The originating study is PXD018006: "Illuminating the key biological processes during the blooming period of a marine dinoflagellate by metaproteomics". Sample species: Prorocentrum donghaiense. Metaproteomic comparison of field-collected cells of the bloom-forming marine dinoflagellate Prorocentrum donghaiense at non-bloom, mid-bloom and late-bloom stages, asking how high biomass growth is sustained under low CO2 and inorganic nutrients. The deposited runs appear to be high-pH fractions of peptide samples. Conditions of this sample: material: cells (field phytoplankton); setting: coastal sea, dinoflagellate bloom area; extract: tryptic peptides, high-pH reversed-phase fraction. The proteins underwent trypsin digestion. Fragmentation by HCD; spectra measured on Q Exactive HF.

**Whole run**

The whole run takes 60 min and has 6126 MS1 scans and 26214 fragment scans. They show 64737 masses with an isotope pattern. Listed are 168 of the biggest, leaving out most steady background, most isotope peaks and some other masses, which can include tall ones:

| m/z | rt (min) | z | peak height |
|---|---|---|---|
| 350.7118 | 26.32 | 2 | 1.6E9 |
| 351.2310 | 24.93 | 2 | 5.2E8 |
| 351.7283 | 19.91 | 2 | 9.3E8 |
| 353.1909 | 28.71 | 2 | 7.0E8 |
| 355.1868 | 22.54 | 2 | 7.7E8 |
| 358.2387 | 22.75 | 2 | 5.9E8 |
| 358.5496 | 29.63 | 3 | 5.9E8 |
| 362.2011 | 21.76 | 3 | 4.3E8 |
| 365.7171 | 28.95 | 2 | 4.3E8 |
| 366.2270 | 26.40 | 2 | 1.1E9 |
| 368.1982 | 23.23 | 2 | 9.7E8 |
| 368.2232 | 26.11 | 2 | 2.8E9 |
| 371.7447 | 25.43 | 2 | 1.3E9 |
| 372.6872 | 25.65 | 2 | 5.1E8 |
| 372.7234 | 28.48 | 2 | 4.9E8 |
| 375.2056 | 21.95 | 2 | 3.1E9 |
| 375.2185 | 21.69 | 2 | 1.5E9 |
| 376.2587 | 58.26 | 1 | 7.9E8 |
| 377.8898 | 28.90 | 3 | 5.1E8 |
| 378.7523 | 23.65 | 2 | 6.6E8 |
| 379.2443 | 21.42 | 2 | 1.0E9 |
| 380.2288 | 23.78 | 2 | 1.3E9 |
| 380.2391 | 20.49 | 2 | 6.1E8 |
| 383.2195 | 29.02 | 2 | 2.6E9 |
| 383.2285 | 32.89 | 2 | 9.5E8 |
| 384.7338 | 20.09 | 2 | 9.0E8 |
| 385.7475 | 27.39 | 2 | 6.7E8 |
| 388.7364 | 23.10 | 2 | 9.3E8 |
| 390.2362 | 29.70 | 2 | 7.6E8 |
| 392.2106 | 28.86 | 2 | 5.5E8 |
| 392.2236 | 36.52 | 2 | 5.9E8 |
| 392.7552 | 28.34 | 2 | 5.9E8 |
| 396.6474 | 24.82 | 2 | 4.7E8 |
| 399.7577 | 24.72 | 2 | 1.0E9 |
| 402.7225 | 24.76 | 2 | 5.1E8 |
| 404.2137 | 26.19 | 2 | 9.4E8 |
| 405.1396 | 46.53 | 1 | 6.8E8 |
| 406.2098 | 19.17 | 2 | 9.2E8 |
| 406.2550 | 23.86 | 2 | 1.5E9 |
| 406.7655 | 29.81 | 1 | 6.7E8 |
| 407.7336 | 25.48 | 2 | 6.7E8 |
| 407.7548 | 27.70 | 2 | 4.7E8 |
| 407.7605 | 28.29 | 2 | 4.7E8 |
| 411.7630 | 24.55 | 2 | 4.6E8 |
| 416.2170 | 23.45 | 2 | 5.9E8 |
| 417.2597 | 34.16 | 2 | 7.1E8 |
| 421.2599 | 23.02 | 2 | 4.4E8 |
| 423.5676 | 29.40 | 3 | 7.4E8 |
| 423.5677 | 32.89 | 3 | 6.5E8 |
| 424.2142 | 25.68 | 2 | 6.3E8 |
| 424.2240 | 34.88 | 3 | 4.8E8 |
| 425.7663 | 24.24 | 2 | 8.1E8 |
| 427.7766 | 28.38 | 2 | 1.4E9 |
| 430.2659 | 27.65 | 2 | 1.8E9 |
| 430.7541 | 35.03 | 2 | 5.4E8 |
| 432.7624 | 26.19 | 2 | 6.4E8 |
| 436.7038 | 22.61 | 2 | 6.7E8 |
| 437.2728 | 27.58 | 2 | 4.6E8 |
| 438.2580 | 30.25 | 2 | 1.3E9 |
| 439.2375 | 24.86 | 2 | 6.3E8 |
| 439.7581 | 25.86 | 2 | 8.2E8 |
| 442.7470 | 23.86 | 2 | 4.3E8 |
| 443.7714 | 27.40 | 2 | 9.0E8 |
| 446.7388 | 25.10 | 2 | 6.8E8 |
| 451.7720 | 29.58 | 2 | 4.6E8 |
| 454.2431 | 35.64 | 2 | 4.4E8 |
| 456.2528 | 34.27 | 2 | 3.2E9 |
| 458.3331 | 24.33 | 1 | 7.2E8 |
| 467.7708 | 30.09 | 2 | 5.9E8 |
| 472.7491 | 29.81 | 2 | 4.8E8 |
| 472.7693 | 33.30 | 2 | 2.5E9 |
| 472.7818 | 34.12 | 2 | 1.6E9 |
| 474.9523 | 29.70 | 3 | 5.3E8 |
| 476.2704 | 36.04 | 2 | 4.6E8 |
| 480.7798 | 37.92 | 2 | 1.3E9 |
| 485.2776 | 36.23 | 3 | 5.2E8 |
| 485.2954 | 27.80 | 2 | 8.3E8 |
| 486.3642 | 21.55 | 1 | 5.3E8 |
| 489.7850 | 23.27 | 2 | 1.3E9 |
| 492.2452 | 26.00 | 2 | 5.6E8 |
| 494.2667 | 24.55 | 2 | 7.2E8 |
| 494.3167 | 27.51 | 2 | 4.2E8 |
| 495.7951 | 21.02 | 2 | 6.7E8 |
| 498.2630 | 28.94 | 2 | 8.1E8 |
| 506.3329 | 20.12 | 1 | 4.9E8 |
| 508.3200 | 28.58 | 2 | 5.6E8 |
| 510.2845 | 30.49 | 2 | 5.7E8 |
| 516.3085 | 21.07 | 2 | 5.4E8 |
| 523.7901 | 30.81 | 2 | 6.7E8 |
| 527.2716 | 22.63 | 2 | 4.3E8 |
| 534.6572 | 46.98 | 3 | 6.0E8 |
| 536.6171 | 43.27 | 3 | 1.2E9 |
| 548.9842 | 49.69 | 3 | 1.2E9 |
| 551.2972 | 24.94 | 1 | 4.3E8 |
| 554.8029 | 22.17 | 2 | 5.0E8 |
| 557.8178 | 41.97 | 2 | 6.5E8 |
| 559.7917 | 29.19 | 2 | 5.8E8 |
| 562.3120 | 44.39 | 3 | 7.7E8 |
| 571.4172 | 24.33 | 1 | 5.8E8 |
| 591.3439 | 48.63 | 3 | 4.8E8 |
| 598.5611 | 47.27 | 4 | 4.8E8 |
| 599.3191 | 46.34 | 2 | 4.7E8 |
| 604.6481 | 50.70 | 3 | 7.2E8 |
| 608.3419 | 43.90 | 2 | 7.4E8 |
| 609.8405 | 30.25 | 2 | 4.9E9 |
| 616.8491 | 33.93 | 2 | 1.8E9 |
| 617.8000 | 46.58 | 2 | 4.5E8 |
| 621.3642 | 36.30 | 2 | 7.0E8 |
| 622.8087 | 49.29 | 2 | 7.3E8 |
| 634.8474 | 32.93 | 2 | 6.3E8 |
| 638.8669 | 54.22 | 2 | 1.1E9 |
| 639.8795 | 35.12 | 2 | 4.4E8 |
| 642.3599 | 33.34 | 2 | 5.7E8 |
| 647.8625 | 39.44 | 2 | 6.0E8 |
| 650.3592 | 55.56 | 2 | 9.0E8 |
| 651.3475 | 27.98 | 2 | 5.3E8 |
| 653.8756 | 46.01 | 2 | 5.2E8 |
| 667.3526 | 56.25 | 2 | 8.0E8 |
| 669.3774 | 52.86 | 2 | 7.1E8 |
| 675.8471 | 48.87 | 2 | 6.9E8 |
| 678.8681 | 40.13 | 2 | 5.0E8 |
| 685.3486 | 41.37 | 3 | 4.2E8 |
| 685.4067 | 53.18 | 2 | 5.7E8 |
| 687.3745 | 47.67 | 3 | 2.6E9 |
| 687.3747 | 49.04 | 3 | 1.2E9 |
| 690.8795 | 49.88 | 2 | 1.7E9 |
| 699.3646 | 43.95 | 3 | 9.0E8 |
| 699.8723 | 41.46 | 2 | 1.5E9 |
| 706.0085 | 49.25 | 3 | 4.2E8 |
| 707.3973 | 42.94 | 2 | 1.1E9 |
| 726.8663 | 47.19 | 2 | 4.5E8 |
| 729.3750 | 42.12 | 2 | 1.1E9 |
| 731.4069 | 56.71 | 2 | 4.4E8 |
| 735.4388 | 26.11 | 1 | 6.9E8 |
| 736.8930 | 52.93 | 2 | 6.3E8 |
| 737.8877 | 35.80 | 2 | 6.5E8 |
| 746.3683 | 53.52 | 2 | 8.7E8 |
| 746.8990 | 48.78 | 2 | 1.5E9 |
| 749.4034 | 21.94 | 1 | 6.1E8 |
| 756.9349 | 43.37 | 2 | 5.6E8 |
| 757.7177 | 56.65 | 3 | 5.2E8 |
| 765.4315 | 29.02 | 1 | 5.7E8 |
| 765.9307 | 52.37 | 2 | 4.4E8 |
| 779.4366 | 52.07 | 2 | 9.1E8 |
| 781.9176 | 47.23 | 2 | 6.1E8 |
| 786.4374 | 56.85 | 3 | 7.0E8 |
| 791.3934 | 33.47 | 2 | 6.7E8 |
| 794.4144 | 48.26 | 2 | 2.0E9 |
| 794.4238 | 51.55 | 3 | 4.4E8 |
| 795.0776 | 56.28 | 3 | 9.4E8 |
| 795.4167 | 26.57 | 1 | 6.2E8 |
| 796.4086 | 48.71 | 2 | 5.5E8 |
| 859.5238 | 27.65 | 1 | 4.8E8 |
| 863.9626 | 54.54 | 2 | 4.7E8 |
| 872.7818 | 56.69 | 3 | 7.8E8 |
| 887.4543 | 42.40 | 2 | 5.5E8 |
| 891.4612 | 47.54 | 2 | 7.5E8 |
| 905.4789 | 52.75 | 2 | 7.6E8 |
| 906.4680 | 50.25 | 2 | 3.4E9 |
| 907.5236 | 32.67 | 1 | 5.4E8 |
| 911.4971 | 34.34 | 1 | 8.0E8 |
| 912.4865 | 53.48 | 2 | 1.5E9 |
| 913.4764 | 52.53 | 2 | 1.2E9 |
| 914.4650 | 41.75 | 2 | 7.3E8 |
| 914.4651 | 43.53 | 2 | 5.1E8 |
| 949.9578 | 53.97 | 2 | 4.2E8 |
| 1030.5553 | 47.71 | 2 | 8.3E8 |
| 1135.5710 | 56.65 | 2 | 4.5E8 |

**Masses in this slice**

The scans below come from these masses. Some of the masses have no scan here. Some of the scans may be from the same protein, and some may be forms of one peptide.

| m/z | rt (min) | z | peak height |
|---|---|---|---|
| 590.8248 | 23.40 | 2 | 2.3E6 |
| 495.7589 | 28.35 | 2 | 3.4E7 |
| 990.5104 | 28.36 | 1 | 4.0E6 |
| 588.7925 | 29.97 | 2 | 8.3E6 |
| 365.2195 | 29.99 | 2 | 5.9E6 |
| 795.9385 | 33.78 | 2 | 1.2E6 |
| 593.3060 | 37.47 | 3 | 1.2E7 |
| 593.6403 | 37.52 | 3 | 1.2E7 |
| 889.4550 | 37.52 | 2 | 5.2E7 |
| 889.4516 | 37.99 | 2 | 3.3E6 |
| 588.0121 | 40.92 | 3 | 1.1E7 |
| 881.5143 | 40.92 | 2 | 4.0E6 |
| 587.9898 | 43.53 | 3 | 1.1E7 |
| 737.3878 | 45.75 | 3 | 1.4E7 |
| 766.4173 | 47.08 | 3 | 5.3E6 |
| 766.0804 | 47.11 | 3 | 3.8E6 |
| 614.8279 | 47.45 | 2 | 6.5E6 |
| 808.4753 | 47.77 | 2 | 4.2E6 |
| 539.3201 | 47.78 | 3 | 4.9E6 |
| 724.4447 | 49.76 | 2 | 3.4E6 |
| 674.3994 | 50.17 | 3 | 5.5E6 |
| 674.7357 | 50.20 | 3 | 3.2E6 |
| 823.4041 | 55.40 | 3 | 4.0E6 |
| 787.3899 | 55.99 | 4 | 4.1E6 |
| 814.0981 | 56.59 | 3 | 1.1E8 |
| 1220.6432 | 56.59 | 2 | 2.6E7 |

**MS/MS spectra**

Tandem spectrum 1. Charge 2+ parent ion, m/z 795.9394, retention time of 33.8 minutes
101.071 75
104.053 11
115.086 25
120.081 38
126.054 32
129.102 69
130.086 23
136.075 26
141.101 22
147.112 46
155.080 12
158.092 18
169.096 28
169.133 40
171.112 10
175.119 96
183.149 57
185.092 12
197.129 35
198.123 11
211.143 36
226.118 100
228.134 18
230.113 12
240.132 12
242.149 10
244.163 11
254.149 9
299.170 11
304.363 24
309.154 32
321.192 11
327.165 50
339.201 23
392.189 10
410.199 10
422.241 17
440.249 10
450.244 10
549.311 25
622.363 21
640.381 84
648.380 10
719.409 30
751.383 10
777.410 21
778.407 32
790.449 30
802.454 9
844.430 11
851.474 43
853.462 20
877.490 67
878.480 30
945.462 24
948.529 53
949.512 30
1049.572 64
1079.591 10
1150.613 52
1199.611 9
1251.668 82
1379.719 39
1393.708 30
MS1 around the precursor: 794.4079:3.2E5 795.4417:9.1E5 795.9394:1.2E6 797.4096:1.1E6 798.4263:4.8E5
Ion assignments: no ion series assigned
Peptide: unassigned

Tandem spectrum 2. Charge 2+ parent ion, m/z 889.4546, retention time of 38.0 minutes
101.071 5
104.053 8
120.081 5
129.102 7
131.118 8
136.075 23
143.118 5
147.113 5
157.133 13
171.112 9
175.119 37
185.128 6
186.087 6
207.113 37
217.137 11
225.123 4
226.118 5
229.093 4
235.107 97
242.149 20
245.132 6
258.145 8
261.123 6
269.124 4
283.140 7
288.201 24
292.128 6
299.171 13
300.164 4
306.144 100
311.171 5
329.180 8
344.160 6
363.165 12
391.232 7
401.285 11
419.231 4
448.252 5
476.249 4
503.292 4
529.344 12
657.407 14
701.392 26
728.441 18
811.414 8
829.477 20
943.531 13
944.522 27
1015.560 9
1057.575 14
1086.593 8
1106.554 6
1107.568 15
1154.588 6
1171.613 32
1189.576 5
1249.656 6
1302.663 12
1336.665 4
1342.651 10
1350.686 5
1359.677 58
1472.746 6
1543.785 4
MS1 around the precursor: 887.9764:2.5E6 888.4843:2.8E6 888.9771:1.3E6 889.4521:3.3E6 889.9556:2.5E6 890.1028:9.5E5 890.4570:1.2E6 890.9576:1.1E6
Ion assignments: 306.14: b3, 235.11: b2, 1359.68: b13, 175.12: y1, 207.11: a2, 136.08: Imm-Y, 242.15: internal QI, 157.13: internal AI-CO, 1302.66: y11, 217.14: internal IM-CO, 1342.65: b13-NH3, 171.11: internal IG, 104.05: Imm-M, 391.23: a4, 245.13: internal IM, 1472.75: b14, 185.13: internal AI, 143.12: internal IG-CO, 101.07: Imm-Q, 1189.58: y10, 448.25: a5, 476.25: b5, 1543.79: y14, 419.23: b4, 229.09: internal NN
Peptide: AYAIGINNNTAQQIMR (0.99)

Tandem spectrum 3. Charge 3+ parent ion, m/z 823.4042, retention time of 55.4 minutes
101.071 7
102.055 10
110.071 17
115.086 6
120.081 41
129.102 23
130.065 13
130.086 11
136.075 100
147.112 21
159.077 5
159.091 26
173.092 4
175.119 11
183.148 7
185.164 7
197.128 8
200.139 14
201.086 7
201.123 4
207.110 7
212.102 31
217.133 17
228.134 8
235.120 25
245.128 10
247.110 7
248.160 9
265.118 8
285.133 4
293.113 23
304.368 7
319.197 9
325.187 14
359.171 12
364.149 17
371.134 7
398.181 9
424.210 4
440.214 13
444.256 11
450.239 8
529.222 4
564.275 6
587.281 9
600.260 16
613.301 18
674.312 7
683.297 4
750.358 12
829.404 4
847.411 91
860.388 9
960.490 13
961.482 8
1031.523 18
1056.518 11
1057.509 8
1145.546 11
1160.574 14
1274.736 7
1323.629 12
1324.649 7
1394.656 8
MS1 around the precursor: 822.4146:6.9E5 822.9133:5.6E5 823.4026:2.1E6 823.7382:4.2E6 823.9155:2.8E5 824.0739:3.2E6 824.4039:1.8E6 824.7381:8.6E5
Ion assignments: no ion series assigned
Peptide: unknown

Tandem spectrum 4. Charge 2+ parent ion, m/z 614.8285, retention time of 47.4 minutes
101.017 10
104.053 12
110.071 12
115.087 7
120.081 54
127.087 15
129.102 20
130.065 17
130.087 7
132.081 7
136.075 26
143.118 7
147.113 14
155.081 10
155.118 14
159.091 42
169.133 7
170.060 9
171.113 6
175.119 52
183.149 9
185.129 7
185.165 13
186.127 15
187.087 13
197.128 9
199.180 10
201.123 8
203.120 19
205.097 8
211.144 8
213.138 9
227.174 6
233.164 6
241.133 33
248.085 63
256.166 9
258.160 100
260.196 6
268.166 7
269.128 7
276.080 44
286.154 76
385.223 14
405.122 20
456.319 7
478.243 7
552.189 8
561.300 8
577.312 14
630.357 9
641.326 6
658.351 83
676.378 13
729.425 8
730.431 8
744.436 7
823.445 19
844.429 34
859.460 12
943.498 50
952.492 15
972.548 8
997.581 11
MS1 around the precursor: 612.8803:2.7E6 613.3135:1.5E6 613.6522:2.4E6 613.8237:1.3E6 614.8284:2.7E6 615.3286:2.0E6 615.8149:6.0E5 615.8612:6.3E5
Ion assignments: 258.16: a2, 658.35: y6, 286.15: b2, 175.12: y1, 943.50: y8, 159.09: Imm-W, 844.43: y7, 385.22: b3, 561.30: y5, 641.33: y6-NH3
Peptide: WVVWPSLADR (0.99)

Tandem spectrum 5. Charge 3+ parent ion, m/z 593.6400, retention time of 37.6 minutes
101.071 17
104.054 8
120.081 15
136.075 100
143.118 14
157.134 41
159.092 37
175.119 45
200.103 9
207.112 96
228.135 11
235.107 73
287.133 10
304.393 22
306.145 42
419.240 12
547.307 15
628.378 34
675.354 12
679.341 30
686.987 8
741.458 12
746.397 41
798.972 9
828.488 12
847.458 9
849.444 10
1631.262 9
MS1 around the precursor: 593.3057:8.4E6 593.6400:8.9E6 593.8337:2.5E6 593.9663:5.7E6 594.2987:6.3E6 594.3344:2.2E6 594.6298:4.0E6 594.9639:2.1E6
Ion assignments: 136.08: Imm-Y, 207.11: a2, 235.11: b2, 175.12: y1, 306.15: b3, 746.40: y6, 101.07: Imm-Q, 547.31: y4, 675.35: y5, 419.24: y3, 228.14: internal IN, 287.13: internal NTA, 200.10: internal AQ, 847.46: y7, 104.05: Imm-M
Peptide: AYAIGINNNTAQQIMR as its M+1 isotope (0.98)

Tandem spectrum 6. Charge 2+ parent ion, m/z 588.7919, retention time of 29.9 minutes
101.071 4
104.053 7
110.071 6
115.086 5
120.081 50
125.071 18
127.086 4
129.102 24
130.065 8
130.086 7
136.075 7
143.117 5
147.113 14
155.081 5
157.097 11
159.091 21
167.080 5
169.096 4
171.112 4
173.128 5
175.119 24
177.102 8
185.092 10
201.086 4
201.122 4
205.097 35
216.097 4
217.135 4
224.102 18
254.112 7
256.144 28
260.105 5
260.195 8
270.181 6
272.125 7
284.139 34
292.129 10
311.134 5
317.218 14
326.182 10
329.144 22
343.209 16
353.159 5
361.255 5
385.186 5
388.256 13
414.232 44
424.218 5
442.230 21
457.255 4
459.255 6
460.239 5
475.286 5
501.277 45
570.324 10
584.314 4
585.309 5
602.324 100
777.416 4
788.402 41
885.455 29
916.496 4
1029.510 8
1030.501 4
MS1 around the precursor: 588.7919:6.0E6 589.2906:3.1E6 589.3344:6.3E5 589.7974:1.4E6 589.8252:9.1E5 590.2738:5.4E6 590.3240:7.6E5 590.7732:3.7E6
Ion assignments: 602.32: y6, 120.08: Imm-F, 501.28: y5, 788.40: y7, 205.10: b2, 284.14: internal PW, 885.46: y8, 256.14: internal PW-CO, 175.12: y1, 159.09: Imm-W, 343.21: y3, 157.10: internal SP-CO, 326.18: y3-NH3, 292.13: b3, 185.09: internal SP, 1029.51: y10, 177.10: a2, 385.19: internal PWT, 167.08: internal SP-H2O, 169.10: internal AP, 584.31: y6-H2O
Peptide: FGSPWTSAPAR (0.99)

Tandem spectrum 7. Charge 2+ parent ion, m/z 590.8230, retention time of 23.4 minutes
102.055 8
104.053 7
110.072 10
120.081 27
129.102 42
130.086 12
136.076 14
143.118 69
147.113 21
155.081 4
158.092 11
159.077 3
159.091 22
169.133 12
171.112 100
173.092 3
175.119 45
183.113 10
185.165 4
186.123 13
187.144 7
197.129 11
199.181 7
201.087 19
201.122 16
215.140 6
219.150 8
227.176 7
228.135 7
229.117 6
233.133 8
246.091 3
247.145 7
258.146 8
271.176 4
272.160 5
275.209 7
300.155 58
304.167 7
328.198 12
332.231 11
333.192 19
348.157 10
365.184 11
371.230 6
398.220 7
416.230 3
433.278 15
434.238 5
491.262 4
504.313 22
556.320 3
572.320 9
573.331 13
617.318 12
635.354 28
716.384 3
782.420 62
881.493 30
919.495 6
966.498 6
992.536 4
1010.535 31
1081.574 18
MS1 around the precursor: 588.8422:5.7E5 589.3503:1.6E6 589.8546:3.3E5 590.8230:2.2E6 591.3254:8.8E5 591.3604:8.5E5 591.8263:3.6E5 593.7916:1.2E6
Ion assignments: no ion series assigned
Peptide: no peptide assigned

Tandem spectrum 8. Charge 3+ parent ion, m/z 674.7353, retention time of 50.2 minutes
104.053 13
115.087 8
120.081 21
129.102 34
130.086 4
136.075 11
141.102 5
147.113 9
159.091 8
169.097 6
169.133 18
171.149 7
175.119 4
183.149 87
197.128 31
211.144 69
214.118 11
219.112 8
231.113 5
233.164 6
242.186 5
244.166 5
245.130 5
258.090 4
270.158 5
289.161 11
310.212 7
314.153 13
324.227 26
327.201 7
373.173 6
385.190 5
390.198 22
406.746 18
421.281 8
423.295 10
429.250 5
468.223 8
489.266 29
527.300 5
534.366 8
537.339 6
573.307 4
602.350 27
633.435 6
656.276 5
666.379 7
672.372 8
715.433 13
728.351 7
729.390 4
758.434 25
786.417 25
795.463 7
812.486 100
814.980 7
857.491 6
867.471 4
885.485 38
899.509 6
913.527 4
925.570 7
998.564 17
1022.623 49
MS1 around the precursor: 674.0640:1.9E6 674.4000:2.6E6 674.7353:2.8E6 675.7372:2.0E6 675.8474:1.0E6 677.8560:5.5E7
Ion assignments: 812.49: y7, 183.15: internal LP-CO, 211.14: internal LP, 1022.62: y9, 885.49: b9, 129.10: y1-H2O, 489.27: y4, 602.35: y5, 324.23: internal LPL, 786.42: b8, 390.20: y3, 406.75: y7^2, 998.56: b10, 715.43: y6, 104.05: Imm-M, 214.12: internal VN, 423.30: internal VLPL, 147.11: y1, 421.28: internal LPLP, 534.37: internal PLPLI, 672.37: b6, 327.20: internal IVN, 310.21: internal VLP, 666.38: internal PLIVNE, 925.57: y8, 795.46: y7-NH3, 537.34: internal PLIVN, 373.17: y3-NH3, 633.44: internal PLPLIV, 857.49: a9, 242.19: b2, 231.11: internal MV, 130.09: y1-NH3, 573.31: b5, 867.47: b9-H2O, 729.39: b7
Peptide: LKEAMVGGVLPLPLIVNEK as its M+2 isotope (0.99)

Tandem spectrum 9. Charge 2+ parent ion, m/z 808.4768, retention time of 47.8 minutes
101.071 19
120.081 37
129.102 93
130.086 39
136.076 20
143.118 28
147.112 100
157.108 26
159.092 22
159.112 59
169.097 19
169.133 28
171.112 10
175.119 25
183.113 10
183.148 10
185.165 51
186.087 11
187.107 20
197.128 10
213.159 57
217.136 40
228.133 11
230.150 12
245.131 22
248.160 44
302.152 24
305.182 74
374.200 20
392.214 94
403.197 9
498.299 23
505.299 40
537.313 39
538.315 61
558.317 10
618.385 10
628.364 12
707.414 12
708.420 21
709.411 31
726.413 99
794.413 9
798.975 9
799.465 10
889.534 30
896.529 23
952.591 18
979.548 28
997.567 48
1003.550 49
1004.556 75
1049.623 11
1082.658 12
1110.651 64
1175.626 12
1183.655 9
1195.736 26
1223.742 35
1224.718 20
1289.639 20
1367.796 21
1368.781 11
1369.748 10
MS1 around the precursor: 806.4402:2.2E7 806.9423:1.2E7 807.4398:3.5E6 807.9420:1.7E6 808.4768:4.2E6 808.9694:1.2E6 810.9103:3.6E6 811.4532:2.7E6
Ion assignments: 147.11: y1, 726.41: b6, 392.21: y4, 129.10: y1-H2O, 1004.56: y10, 305.18: y3, 1110.65: b10, 213.16: internal VI, 185.17: internal VI-CO, 997.57: b9, 248.16: y2, 505.30: y5, 130.09: y1-NH3, 1223.74: b11, 889.53: y9, 143.12: internal LG-CO, 979.55: b9-H2O, 1195.74: a11, 896.53: b8, 498.30: b4, 1367.80: b13, 374.20: y4-H2O, 230.15: y2-H2O, 1082.66: a10, 799.47: precursor-NH3^2, 618.39: y6, 171.11: internal LG, 798.98: precursor-H2O^2
Peptide: RVIELDLGTLLSGTK as its M+1 isotope (0.99)

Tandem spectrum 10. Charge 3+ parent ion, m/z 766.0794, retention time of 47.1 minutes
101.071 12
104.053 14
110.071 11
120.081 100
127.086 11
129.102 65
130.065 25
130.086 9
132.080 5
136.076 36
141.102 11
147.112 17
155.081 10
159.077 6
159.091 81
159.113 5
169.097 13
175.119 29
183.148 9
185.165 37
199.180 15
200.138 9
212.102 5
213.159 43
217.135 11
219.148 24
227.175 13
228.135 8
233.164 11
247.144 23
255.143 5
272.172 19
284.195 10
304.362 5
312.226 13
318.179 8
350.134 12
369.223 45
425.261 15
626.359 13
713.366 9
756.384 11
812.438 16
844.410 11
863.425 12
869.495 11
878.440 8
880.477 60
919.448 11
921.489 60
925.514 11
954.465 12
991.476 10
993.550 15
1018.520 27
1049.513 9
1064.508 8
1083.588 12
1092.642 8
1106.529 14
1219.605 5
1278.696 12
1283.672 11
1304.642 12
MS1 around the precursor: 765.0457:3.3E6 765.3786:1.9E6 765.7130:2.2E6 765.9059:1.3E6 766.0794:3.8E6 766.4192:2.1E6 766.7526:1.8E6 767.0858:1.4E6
Ion assignments: 120.08: Imm-F, 159.09: Imm-W, 880.48: y7, 136.08: Imm-Y, 175.12: y1, 1018.52: b10, 272.17: y2, 993.55: y8, 1278.70: y10, 101.07: Imm-Q, 110.07: Imm-H, 127.09: b3-H2O^2, 756.38: b8, 919.45: b9, 200.14: b2, 1092.64: y9, 255.14: y2-NH3
Peptide: KAAEGADIYVWVLPHQFVPR (0.90)

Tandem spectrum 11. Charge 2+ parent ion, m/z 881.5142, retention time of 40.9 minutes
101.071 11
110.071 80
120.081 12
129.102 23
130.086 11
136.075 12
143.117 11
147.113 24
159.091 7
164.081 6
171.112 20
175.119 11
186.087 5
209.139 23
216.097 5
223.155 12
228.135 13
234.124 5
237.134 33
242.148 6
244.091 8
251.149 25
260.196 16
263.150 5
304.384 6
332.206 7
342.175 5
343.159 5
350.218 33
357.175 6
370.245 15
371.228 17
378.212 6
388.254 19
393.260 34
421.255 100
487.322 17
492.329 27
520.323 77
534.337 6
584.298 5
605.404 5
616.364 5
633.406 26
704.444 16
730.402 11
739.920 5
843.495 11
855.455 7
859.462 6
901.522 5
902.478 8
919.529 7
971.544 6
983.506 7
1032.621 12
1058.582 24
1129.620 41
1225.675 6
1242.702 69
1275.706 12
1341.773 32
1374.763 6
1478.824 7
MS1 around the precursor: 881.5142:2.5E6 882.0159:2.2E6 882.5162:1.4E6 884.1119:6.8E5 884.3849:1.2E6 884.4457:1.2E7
Ion assignments: 421.26: b4, 110.07: Imm-H, 520.32: b5, 1242.70: y11, 1129.62: y10, 393.26: a4, 350.22: internal VLH, 237.13: internal HV, 1341.77: y12, 492.33: a5, 633.41: b6, 251.15: internal LH, 147.11: y1, 1058.58: y9, 129.10: y1-H2O, 209.14: internal HV-CO, 171.11: b2, 388.25: y3, 487.32: y4, 371.23: y3-NH3, 704.44: b7, 260.20: y2, 370.25: y3-H2O, 228.14: internal LN, 1032.62: b10, 223.16: internal LH-CO, 1275.71: b12, 730.40: y6, 130.09: y1-NH3, 843.50: y7, 143.12: a2, 101.07: Imm-Q, 244.09: internal NE, 919.53: b9, 1478.82: y13, 357.18: internal LNE, 1374.76: b13, 971.54: y8, 1225.68: y11-NH3, 242.15: internal QL, 901.52: b9-H2O, 616.36: y5, 216.10: internal SQ, 739.92: y13^2, 343.16: internal NEV
Peptide: AVLHVIASQLNEVQIK (0.99)

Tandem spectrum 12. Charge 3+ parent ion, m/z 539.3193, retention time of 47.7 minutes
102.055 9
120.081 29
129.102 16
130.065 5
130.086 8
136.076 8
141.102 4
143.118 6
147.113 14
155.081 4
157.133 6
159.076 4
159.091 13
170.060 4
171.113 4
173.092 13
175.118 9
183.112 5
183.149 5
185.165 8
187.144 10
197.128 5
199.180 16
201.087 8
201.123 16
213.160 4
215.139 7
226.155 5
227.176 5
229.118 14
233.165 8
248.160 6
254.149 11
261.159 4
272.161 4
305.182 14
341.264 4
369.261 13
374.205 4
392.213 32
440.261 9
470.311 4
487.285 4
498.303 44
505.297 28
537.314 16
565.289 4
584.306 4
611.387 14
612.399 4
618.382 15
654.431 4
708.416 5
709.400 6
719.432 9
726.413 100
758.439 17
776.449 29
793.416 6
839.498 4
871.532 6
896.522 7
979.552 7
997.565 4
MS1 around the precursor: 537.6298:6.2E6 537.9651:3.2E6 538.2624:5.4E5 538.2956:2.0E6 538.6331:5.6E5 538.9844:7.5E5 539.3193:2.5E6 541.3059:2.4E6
Ion assignments: 726.41: b6, 498.30: b4, 392.21: y4, 120.08: b2-NH3^2, 776.45: y8, 505.30: y5, 758.44: y8-H2O, 129.10: y1-H2O, 199.18: internal LL-CO, 201.12: internal LS, 618.38: y6, 305.18: y3, 229.12: internal LD, 611.39: b5, 147.11: y1, 369.26: b3, 254.15: internal LGT-H2O, 187.14: internal TL-CO, 102.06: Imm-E, 719.43: y7, 130.09: y1-NH3, 185.17: internal VI-CO, 215.14: internal TL, 979.55: b9-H2O, 896.52: b8, 248.16: y2, 143.12: internal LG-CO, 227.18: internal LL, 197.13: internal TL-H2O, 183.11: internal LS-H2O, 839.50: b7, 374.21: y4-H2O, 213.16: internal VI, 470.31: a4, 159.08: internal GT, 171.11: internal LG, 272.16: internal LGT, 341.26: a3, 997.57: b9, 487.29: y5-H2O
Peptide: RVIELDLGTLLSGTK as its M+1 isotope (0.99)

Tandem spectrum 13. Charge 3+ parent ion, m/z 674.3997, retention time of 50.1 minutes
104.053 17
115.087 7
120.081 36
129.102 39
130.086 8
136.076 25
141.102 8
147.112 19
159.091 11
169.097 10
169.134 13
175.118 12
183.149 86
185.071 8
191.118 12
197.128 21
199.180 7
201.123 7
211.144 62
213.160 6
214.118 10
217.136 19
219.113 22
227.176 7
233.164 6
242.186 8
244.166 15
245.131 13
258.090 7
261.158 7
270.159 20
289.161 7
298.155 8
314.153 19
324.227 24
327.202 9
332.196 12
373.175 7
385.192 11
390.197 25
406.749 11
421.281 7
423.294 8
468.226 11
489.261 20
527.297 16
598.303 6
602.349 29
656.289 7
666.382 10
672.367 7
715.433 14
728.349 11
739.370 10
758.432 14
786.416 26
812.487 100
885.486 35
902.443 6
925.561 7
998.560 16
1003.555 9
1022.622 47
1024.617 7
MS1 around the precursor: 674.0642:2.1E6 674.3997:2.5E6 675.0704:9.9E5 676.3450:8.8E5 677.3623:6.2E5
Ion assignments: 812.49: y7, 1022.62: y9, 129.10: y1-H2O, 885.49: b9, 602.35: y5, 786.42: b8, 390.20: y3, 324.23: internal LPL, 489.26: y4, 147.11: y1, 104.05: Imm-M, 998.56: b10, 715.43: y6, 406.75: y7^2, 666.38: internal PLIVNE, 214.12: internal VGG, 327.20: internal IVN, 423.29: internal VLPL, 242.19: b2, 130.09: y1-NH3, 925.56: y8, 421.28: internal LPLP, 672.37: b6, 373.18: y3-NH3
Peptide: LKEAMVGGVLPLPLIVNEK as its M+1 isotope (0.99)

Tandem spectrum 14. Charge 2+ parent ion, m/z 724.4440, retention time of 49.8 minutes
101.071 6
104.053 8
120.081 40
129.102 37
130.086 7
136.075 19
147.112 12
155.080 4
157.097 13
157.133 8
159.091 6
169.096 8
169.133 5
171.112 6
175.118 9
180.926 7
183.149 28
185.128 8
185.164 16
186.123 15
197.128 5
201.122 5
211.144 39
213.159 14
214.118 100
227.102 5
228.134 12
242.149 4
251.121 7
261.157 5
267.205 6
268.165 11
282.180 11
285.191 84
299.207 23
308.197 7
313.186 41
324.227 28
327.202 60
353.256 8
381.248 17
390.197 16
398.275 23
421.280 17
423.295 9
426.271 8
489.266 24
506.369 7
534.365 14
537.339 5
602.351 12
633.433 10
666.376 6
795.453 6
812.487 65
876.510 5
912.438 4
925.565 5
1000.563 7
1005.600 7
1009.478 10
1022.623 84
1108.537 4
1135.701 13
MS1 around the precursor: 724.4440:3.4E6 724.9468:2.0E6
Ion assignments: 214.12: b3, 285.19: a4, 1022.62: y9, 812.49: y7, 327.20: internal IVN, 313.19: b4, 211.14: internal LP, 129.10: a2, 324.23: internal LPL, 183.15: internal LP-CO, 489.27: y4, 398.28: a5, 421.28: internal LPLP, 390.20: y3, 185.16: internal VL-CO, 186.12: a3, 534.37: internal PLPLI, 213.16: internal VL, 1135.70: y10, 157.10: b2, 602.35: y5, 147.11: y1, 633.43: internal PLPLIV, 423.30: internal VLPL, 426.27: b5, 1005.60: y9-NH3, 308.20: internal PLP, 130.09: y1-NH3, 666.38: internal PLIVNE, 795.45: y7-NH3, 925.57: y8, 537.34: internal PLIVN
Peptide: VGGVLPLPLIVNEK (0.99)

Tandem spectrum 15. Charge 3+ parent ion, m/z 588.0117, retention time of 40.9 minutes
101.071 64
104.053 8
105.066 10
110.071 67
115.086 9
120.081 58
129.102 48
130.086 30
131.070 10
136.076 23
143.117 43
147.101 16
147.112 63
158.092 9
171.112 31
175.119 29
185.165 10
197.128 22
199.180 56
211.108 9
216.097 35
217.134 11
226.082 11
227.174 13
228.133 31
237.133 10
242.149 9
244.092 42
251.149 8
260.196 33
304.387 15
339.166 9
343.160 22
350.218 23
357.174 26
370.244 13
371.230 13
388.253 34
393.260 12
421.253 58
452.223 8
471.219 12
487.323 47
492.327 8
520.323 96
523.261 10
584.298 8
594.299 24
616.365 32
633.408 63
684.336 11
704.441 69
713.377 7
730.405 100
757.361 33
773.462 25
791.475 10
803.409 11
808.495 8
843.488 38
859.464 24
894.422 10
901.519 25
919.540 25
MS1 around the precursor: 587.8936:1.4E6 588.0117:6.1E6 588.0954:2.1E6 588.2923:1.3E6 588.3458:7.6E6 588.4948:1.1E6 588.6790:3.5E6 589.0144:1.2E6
The same neutral mass as scan 11, in a different charge state and at about the same time. Recurring here: that scan's b9, y1, y2, y3, y4, y5, y6 and y7.
Ion assignments: 730.41: y6, 520.32: b5, 704.44: b7, 110.07: Imm-H, 101.07: Imm-Q, 147.11: y1, 633.41: b6, 421.25: b4, 129.10: y1-H2O, 487.32: y4, 143.12: a2, 244.09: internal NE, 843.49: y7, 216.10: internal SQ, 388.25: y3, 260.20: y2, 616.37: y5, 171.11: b2, 228.13: internal LN, 130.09: y1-NH3, 357.17: internal LNE, 901.52: b9-H2O, 773.46: b8-H2O, 919.54: b9, 350.22: internal VLH, 343.16: internal NEV, 371.23: y3-NH3, 370.24: y3-H2O, 471.22: internal NEVQ, 393.26: a4, 226.08: internal NE-H2O, 237.13: internal HV, 791.48: b8, 242.15: internal QL, 339.17: internal LNE-H2O, 251.15: internal LH, 492.33: a5, 713.38: y6-NH3
Peptide: AVLHVIASQLNEVQIK (0.99)

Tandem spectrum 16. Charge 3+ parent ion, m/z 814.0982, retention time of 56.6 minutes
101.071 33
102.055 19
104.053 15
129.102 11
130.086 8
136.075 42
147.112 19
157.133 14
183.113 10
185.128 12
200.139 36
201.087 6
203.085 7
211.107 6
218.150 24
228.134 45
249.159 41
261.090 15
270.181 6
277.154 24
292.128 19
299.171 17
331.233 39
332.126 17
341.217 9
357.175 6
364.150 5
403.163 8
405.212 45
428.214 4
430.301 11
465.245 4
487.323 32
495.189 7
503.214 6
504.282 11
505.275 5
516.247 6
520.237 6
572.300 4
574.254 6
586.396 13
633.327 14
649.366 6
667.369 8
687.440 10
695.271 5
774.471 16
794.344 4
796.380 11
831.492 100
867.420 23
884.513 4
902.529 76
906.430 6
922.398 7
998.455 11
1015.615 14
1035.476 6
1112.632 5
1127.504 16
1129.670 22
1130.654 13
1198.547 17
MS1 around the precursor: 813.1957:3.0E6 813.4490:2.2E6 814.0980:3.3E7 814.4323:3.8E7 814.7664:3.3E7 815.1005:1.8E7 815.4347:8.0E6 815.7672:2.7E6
Ion assignments: 831.49: y9, 902.53: y10, 228.13: internal QV, 405.21: b3, 136.08: Imm-Y, 249.16: a2, 331.23: y3, 200.14: y2-H2O, 101.07: Imm-Q, 487.32: y5, 277.15: b2, 218.15: y2, 867.42: b7, 292.13: internal YQ, 147.11: y1, 102.06: Imm-E, 332.13: internal AME, 1198.55: b10, 299.17: internal AIN, 1127.50: b9, 774.47: y8, 104.05: Imm-M, 261.09: internal ME, 1015.62: y11, 633.33: b5, 157.13: internal AI-CO, 586.40: y6, 185.13: internal AI, 129.10: y1-H2O, 504.28: b4, 430.30: y4, 796.38: b6, 998.46: b8, 687.44: y7, 341.22: internal INL, 403.16: internal AMEA, 130.09: y1-NH3, 495.19: internal EYAM, 203.09: internal AM, 357.18: internal QVE, 270.18: internal GVL, 520.24: internal YQVE, 201.09: internal EA, 364.15: internal EYA, 1112.63: y12-NH3, 884.51: y10-H2O, 428.21: internal EAIN
Peptide: LYQVEYAMEAINLAGSTVGVLAK (0.99)

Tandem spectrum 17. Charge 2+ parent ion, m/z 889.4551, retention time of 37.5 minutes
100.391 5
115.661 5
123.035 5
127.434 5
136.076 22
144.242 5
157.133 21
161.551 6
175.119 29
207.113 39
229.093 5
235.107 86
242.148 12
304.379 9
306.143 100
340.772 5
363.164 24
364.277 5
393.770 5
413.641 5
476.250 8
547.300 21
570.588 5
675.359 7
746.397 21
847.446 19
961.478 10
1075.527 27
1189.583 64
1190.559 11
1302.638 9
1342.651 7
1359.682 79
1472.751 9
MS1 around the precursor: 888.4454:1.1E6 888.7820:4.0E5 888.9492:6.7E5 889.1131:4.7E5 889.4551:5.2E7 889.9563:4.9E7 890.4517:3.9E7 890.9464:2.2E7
Same precursor as scan 2. The peaks in common include that scan's b2, b3, b5, b13, b14, y1, y10 and y11.
Ion assignments: 306.14: b3, 235.11: b2, 1359.68: b13, 1189.58: y10, 207.11: a2, 175.12: y1, 1075.53: y9, 136.08: Imm-Y, 746.40: y6, 547.30: y4, 847.45: y7, 242.15: internal QI, 961.48: y8, 1302.64: y11, 1472.75: b14, 476.25: b5, 675.36: y5, 1342.65: b13-NH3, 229.09: internal NN
Peptide: AYAIGINNNTAQQIMR (0.99)

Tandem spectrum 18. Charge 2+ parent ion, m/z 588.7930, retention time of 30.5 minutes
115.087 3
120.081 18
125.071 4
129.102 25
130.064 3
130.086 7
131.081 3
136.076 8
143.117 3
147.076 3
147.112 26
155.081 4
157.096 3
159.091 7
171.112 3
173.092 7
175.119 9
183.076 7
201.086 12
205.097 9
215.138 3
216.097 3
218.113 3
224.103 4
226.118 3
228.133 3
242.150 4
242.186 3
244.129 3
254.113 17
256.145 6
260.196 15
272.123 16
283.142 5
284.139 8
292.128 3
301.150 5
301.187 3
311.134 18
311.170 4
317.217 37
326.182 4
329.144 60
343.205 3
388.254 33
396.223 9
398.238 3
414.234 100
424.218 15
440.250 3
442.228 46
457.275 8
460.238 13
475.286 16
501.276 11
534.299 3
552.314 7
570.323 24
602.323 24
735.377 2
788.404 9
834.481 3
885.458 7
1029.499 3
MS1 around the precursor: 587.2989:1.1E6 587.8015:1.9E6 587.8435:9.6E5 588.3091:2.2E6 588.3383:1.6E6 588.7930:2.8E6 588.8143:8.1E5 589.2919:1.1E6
Same precursor as scan 6. Recurring here: that scan's b3, y1, y3, y5, y6, y7, y8 and y10.
Ion assignments: 602.32: y6, 120.08: Imm-F, 501.28: y5, 175.12: y1, 788.40: y7, 205.10: b2, 159.09: Imm-W, 885.46: y8, 326.18: y3-NH3, 343.21: y3, 1029.50: y10, 292.13: b3
Peptide: FGSPWTSAPAR (0.90)

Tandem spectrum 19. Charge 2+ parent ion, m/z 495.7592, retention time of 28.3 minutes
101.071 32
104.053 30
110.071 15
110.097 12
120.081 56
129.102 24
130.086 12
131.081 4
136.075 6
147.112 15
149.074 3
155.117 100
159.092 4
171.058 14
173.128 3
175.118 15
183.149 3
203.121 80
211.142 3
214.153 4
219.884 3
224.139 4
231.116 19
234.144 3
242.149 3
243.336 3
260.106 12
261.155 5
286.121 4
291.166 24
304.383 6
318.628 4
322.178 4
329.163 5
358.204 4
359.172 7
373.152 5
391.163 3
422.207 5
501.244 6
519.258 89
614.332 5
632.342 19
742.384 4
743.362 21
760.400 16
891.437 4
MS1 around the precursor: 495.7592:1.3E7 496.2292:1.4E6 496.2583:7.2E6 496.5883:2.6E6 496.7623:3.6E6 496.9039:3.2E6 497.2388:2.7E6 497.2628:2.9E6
Ion assignments: 519.26: y5, 203.12: a2, 101.07: Imm-Q, 104.05: Imm-M, 129.10: y1-H2O, 291.17: y3, 231.12: b2, 632.34: y6, 760.40: y7, 147.11: y1, 260.11: internal MQ, 130.09: y1-NH3, 359.17: b3, 501.24: y5-H2O, 614.33: y6-H2O, 422.21: y4, 373.15: internal PMGS, 891.44: y8, 214.15: internal QL-CO, 742.38: y7-H2O, 286.12: internal PMG, 242.15: internal QL, 183.15: internal LP-CO, 234.14: y2, 211.14: internal LP
Peptide: VMQLPMGSK (0.99)

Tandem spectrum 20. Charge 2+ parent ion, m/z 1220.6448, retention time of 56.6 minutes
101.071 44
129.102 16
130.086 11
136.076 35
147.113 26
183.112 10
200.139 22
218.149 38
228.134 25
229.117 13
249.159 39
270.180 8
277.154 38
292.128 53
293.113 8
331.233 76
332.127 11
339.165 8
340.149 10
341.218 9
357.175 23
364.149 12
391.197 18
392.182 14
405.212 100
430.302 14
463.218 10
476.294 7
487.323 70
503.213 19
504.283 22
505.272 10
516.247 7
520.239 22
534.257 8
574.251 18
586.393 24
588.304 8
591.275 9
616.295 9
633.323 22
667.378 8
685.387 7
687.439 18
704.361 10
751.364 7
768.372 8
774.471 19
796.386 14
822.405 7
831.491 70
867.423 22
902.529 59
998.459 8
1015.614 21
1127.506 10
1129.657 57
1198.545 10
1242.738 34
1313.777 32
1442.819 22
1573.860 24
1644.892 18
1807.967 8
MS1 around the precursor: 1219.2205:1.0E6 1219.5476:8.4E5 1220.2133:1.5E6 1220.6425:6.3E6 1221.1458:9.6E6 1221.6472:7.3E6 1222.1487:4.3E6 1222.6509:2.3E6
Same neutral mass as scan 16, at another charge and at about the same time. The peaks in common include that scan's y4, y5, y6, y7, y8, y9, y10 and y11.
Ion assignments: 405.21: b3, 331.23: y3, 487.32: y5, 831.49: y9, 902.53: y10, 1129.66: y12, 292.13: internal YQ, 101.07: Imm-Q, 249.16: a2, 218.15: y2, 277.15: b2, 136.08: Imm-Y, 1242.74: y13, 1313.78: y14, 147.11: y1, 228.13: internal QV, 586.39: y6, 1573.86: y16, 357.18: internal QVE, 504.28: b4, 633.32: b5, 867.42: b7, 200.14: y2-H2O, 1442.82: y15, 520.24: internal YQVE, 1015.61: y11, 774.47: y8, 391.20: internal YQV, 1644.89: y17, 687.44: y7, 129.10: y1-H2O, 392.18: internal VEY, 430.30: y4, 796.39: b6, 229.12: internal VE, 364.15: internal EYA, 332.13: internal AME, 130.09: y1-NH3, 1198.55: b10, 463.22: internal VEYA, 1127.51: b9, 616.30: b5-NH3, 341.22: internal INL, 998.46: b8, 270.18: internal GVL, 293.11: internal EY, 1807.97: y18, 339.17: internal QVE-H2O
Peptide: LYQVEYAMEAINLAGSTVGVLAK (0.99)

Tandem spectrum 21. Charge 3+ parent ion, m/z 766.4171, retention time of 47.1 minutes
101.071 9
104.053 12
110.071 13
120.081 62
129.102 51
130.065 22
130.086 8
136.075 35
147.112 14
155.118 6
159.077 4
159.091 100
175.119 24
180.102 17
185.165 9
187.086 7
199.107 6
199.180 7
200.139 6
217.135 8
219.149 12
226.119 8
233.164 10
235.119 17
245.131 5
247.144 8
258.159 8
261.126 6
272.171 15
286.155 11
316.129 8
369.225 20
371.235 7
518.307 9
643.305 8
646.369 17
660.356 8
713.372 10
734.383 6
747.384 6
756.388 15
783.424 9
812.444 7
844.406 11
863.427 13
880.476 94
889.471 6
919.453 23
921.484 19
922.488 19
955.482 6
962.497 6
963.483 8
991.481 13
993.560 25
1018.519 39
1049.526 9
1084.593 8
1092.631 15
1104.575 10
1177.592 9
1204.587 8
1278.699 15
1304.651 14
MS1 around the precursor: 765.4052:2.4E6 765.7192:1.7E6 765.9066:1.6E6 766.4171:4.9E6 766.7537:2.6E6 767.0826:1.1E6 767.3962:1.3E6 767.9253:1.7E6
Ion assignments: 159.09: Imm-W, 880.48: y7, 120.08: Imm-F, 1018.52: b10, 136.08: Imm-Y, 993.56: y8, 175.12: y1, 919.45: b9, 646.37: y5, 235.12: internal PH, 756.39: b8, 1278.70: y10, 272.17: y2, 1092.63: y9, 110.07: Imm-H, 219.15: internal FV-CO, 286.16: internal VW, 518.31: y4, 101.07: Imm-Q, 783.42: y6, 643.31: b7, 247.14: internal FV, 258.16: internal VW-CO, 1204.59: b11, 371.24: y3, 200.14: b2
Peptide: KAAEGADIYVWVLPHQFVPR as its M+1 isotope (0.99)

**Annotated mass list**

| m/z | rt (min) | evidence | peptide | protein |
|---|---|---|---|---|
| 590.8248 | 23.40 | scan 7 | unlabelled | - |
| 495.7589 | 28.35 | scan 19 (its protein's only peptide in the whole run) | VMQLPMGSK | Uncharacterized protein (A0ABN9U8U6) (rests on one peptide) |
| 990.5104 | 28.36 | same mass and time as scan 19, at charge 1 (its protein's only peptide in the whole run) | VMQLPMGSK | Uncharacterized protein (A0ABN9U8U6) (rests on one peptide) |
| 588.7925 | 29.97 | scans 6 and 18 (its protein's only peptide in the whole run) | FGSPWTSAPAR | Reverse transcriptase Ty1/copia-type domain-containing protein (A0ABN9YK40) (rests on one peptide) |
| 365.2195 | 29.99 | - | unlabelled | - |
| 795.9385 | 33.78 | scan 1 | unlabelled | - |
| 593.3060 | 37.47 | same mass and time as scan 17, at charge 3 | AYAIGINNNTAQQIMR | Proteasome subunit alpha type (A0ABN9VFG5) |
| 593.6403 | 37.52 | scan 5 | AYAIGINNNTAQQIMR as its M+1 isotope | Proteasome subunit alpha type (A0ABN9VFG5) |
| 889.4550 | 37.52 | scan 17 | AYAIGINNNTAQQIMR | Proteasome subunit alpha type (A0ABN9VFG5) |
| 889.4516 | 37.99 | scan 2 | AYAIGINNNTAQQIMR | Proteasome subunit alpha type (A0ABN9VFG5) |
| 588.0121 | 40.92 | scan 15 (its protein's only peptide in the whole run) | AVLHVIASQLNEVQIK | Calmodulin (A0ABN9TBH4) (rests on one peptide) |
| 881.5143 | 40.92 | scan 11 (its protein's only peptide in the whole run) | AVLHVIASQLNEVQIK | Calmodulin (A0ABN9TBH4) (rests on one peptide) |
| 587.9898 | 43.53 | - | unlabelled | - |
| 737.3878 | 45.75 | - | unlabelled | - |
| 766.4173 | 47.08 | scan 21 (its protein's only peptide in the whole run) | KAAEGADIYVWVLPHQFVPR as its M+1 isotope | Glycerol-3-phosphate dehydrogenase [NAD(+)] (A0ABN9TFX4) (rests on one peptide) |
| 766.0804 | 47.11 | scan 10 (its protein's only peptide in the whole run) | KAAEGADIYVWVLPHQFVPR | Glycerol-3-phosphate dehydrogenase [NAD(+)] (A0ABN9TFX4) (rests on one peptide) |
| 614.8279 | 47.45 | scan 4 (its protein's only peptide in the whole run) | WVVWPSLADR | Beta-galactosidase (A0ABN9SI00) (rests on one peptide) |
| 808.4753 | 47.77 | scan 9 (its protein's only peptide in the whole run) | RVIELDLGTLLSGTK as its M+1 isotope | Clp R domain-containing protein (A0ABN9WV57) (rests on one peptide) |
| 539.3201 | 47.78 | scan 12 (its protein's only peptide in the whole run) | RVIELDLGTLLSGTK as its M+1 isotope | Clp R domain-containing protein (A0ABN9WV57) (rests on one peptide) |
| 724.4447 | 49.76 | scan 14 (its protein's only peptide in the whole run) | VGGVLPLPLIVNEK | UTP--glucose-1-phosphate uridylyltransferase (A0ABN9RD88) (rests on one peptide) |
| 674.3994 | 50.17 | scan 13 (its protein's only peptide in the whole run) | LKEAMVGGVLPLPLIVNEK as its M+1 isotope | UTP--glucose-1-phosphate uridylyltransferase (A0ABN9RD88) (rests on one peptide) |
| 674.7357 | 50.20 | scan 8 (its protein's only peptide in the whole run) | LKEAMVGGVLPLPLIVNEK as its M+2 isotope | UTP--glucose-1-phosphate uridylyltransferase (A0ABN9RD88) (rests on one peptide) |
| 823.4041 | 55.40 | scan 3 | unlabelled | - |
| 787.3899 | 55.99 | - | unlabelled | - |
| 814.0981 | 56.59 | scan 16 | LYQVEYAMEAINLAGSTVGVLAK | Proteasome subunit alpha type (A0ABN9VFG5) |
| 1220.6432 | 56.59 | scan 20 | LYQVEYAMEAINLAGSTVGVLAK | Proteasome subunit alpha type (A0ABN9VFG5) |

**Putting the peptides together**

- Scans 2, 5, 16, 17 and 20: 2 peptides of Proteasome subunit alpha type (PCOR1329_LOCUS57353, A0ABN9VFG5, Prorocentrum cordatum). These scans cover residues 18-40 and 161-176 of its 255 residues.
- Scans 8, 13 and 14: 2 peptides of UTP--glucose-1-phosphate uridylyltransferase (PCOR1329_LOCUS18765, A0ABN9RD88, Prorocentrum cordatum). These scans cover residues 362-380 of its 601 residues.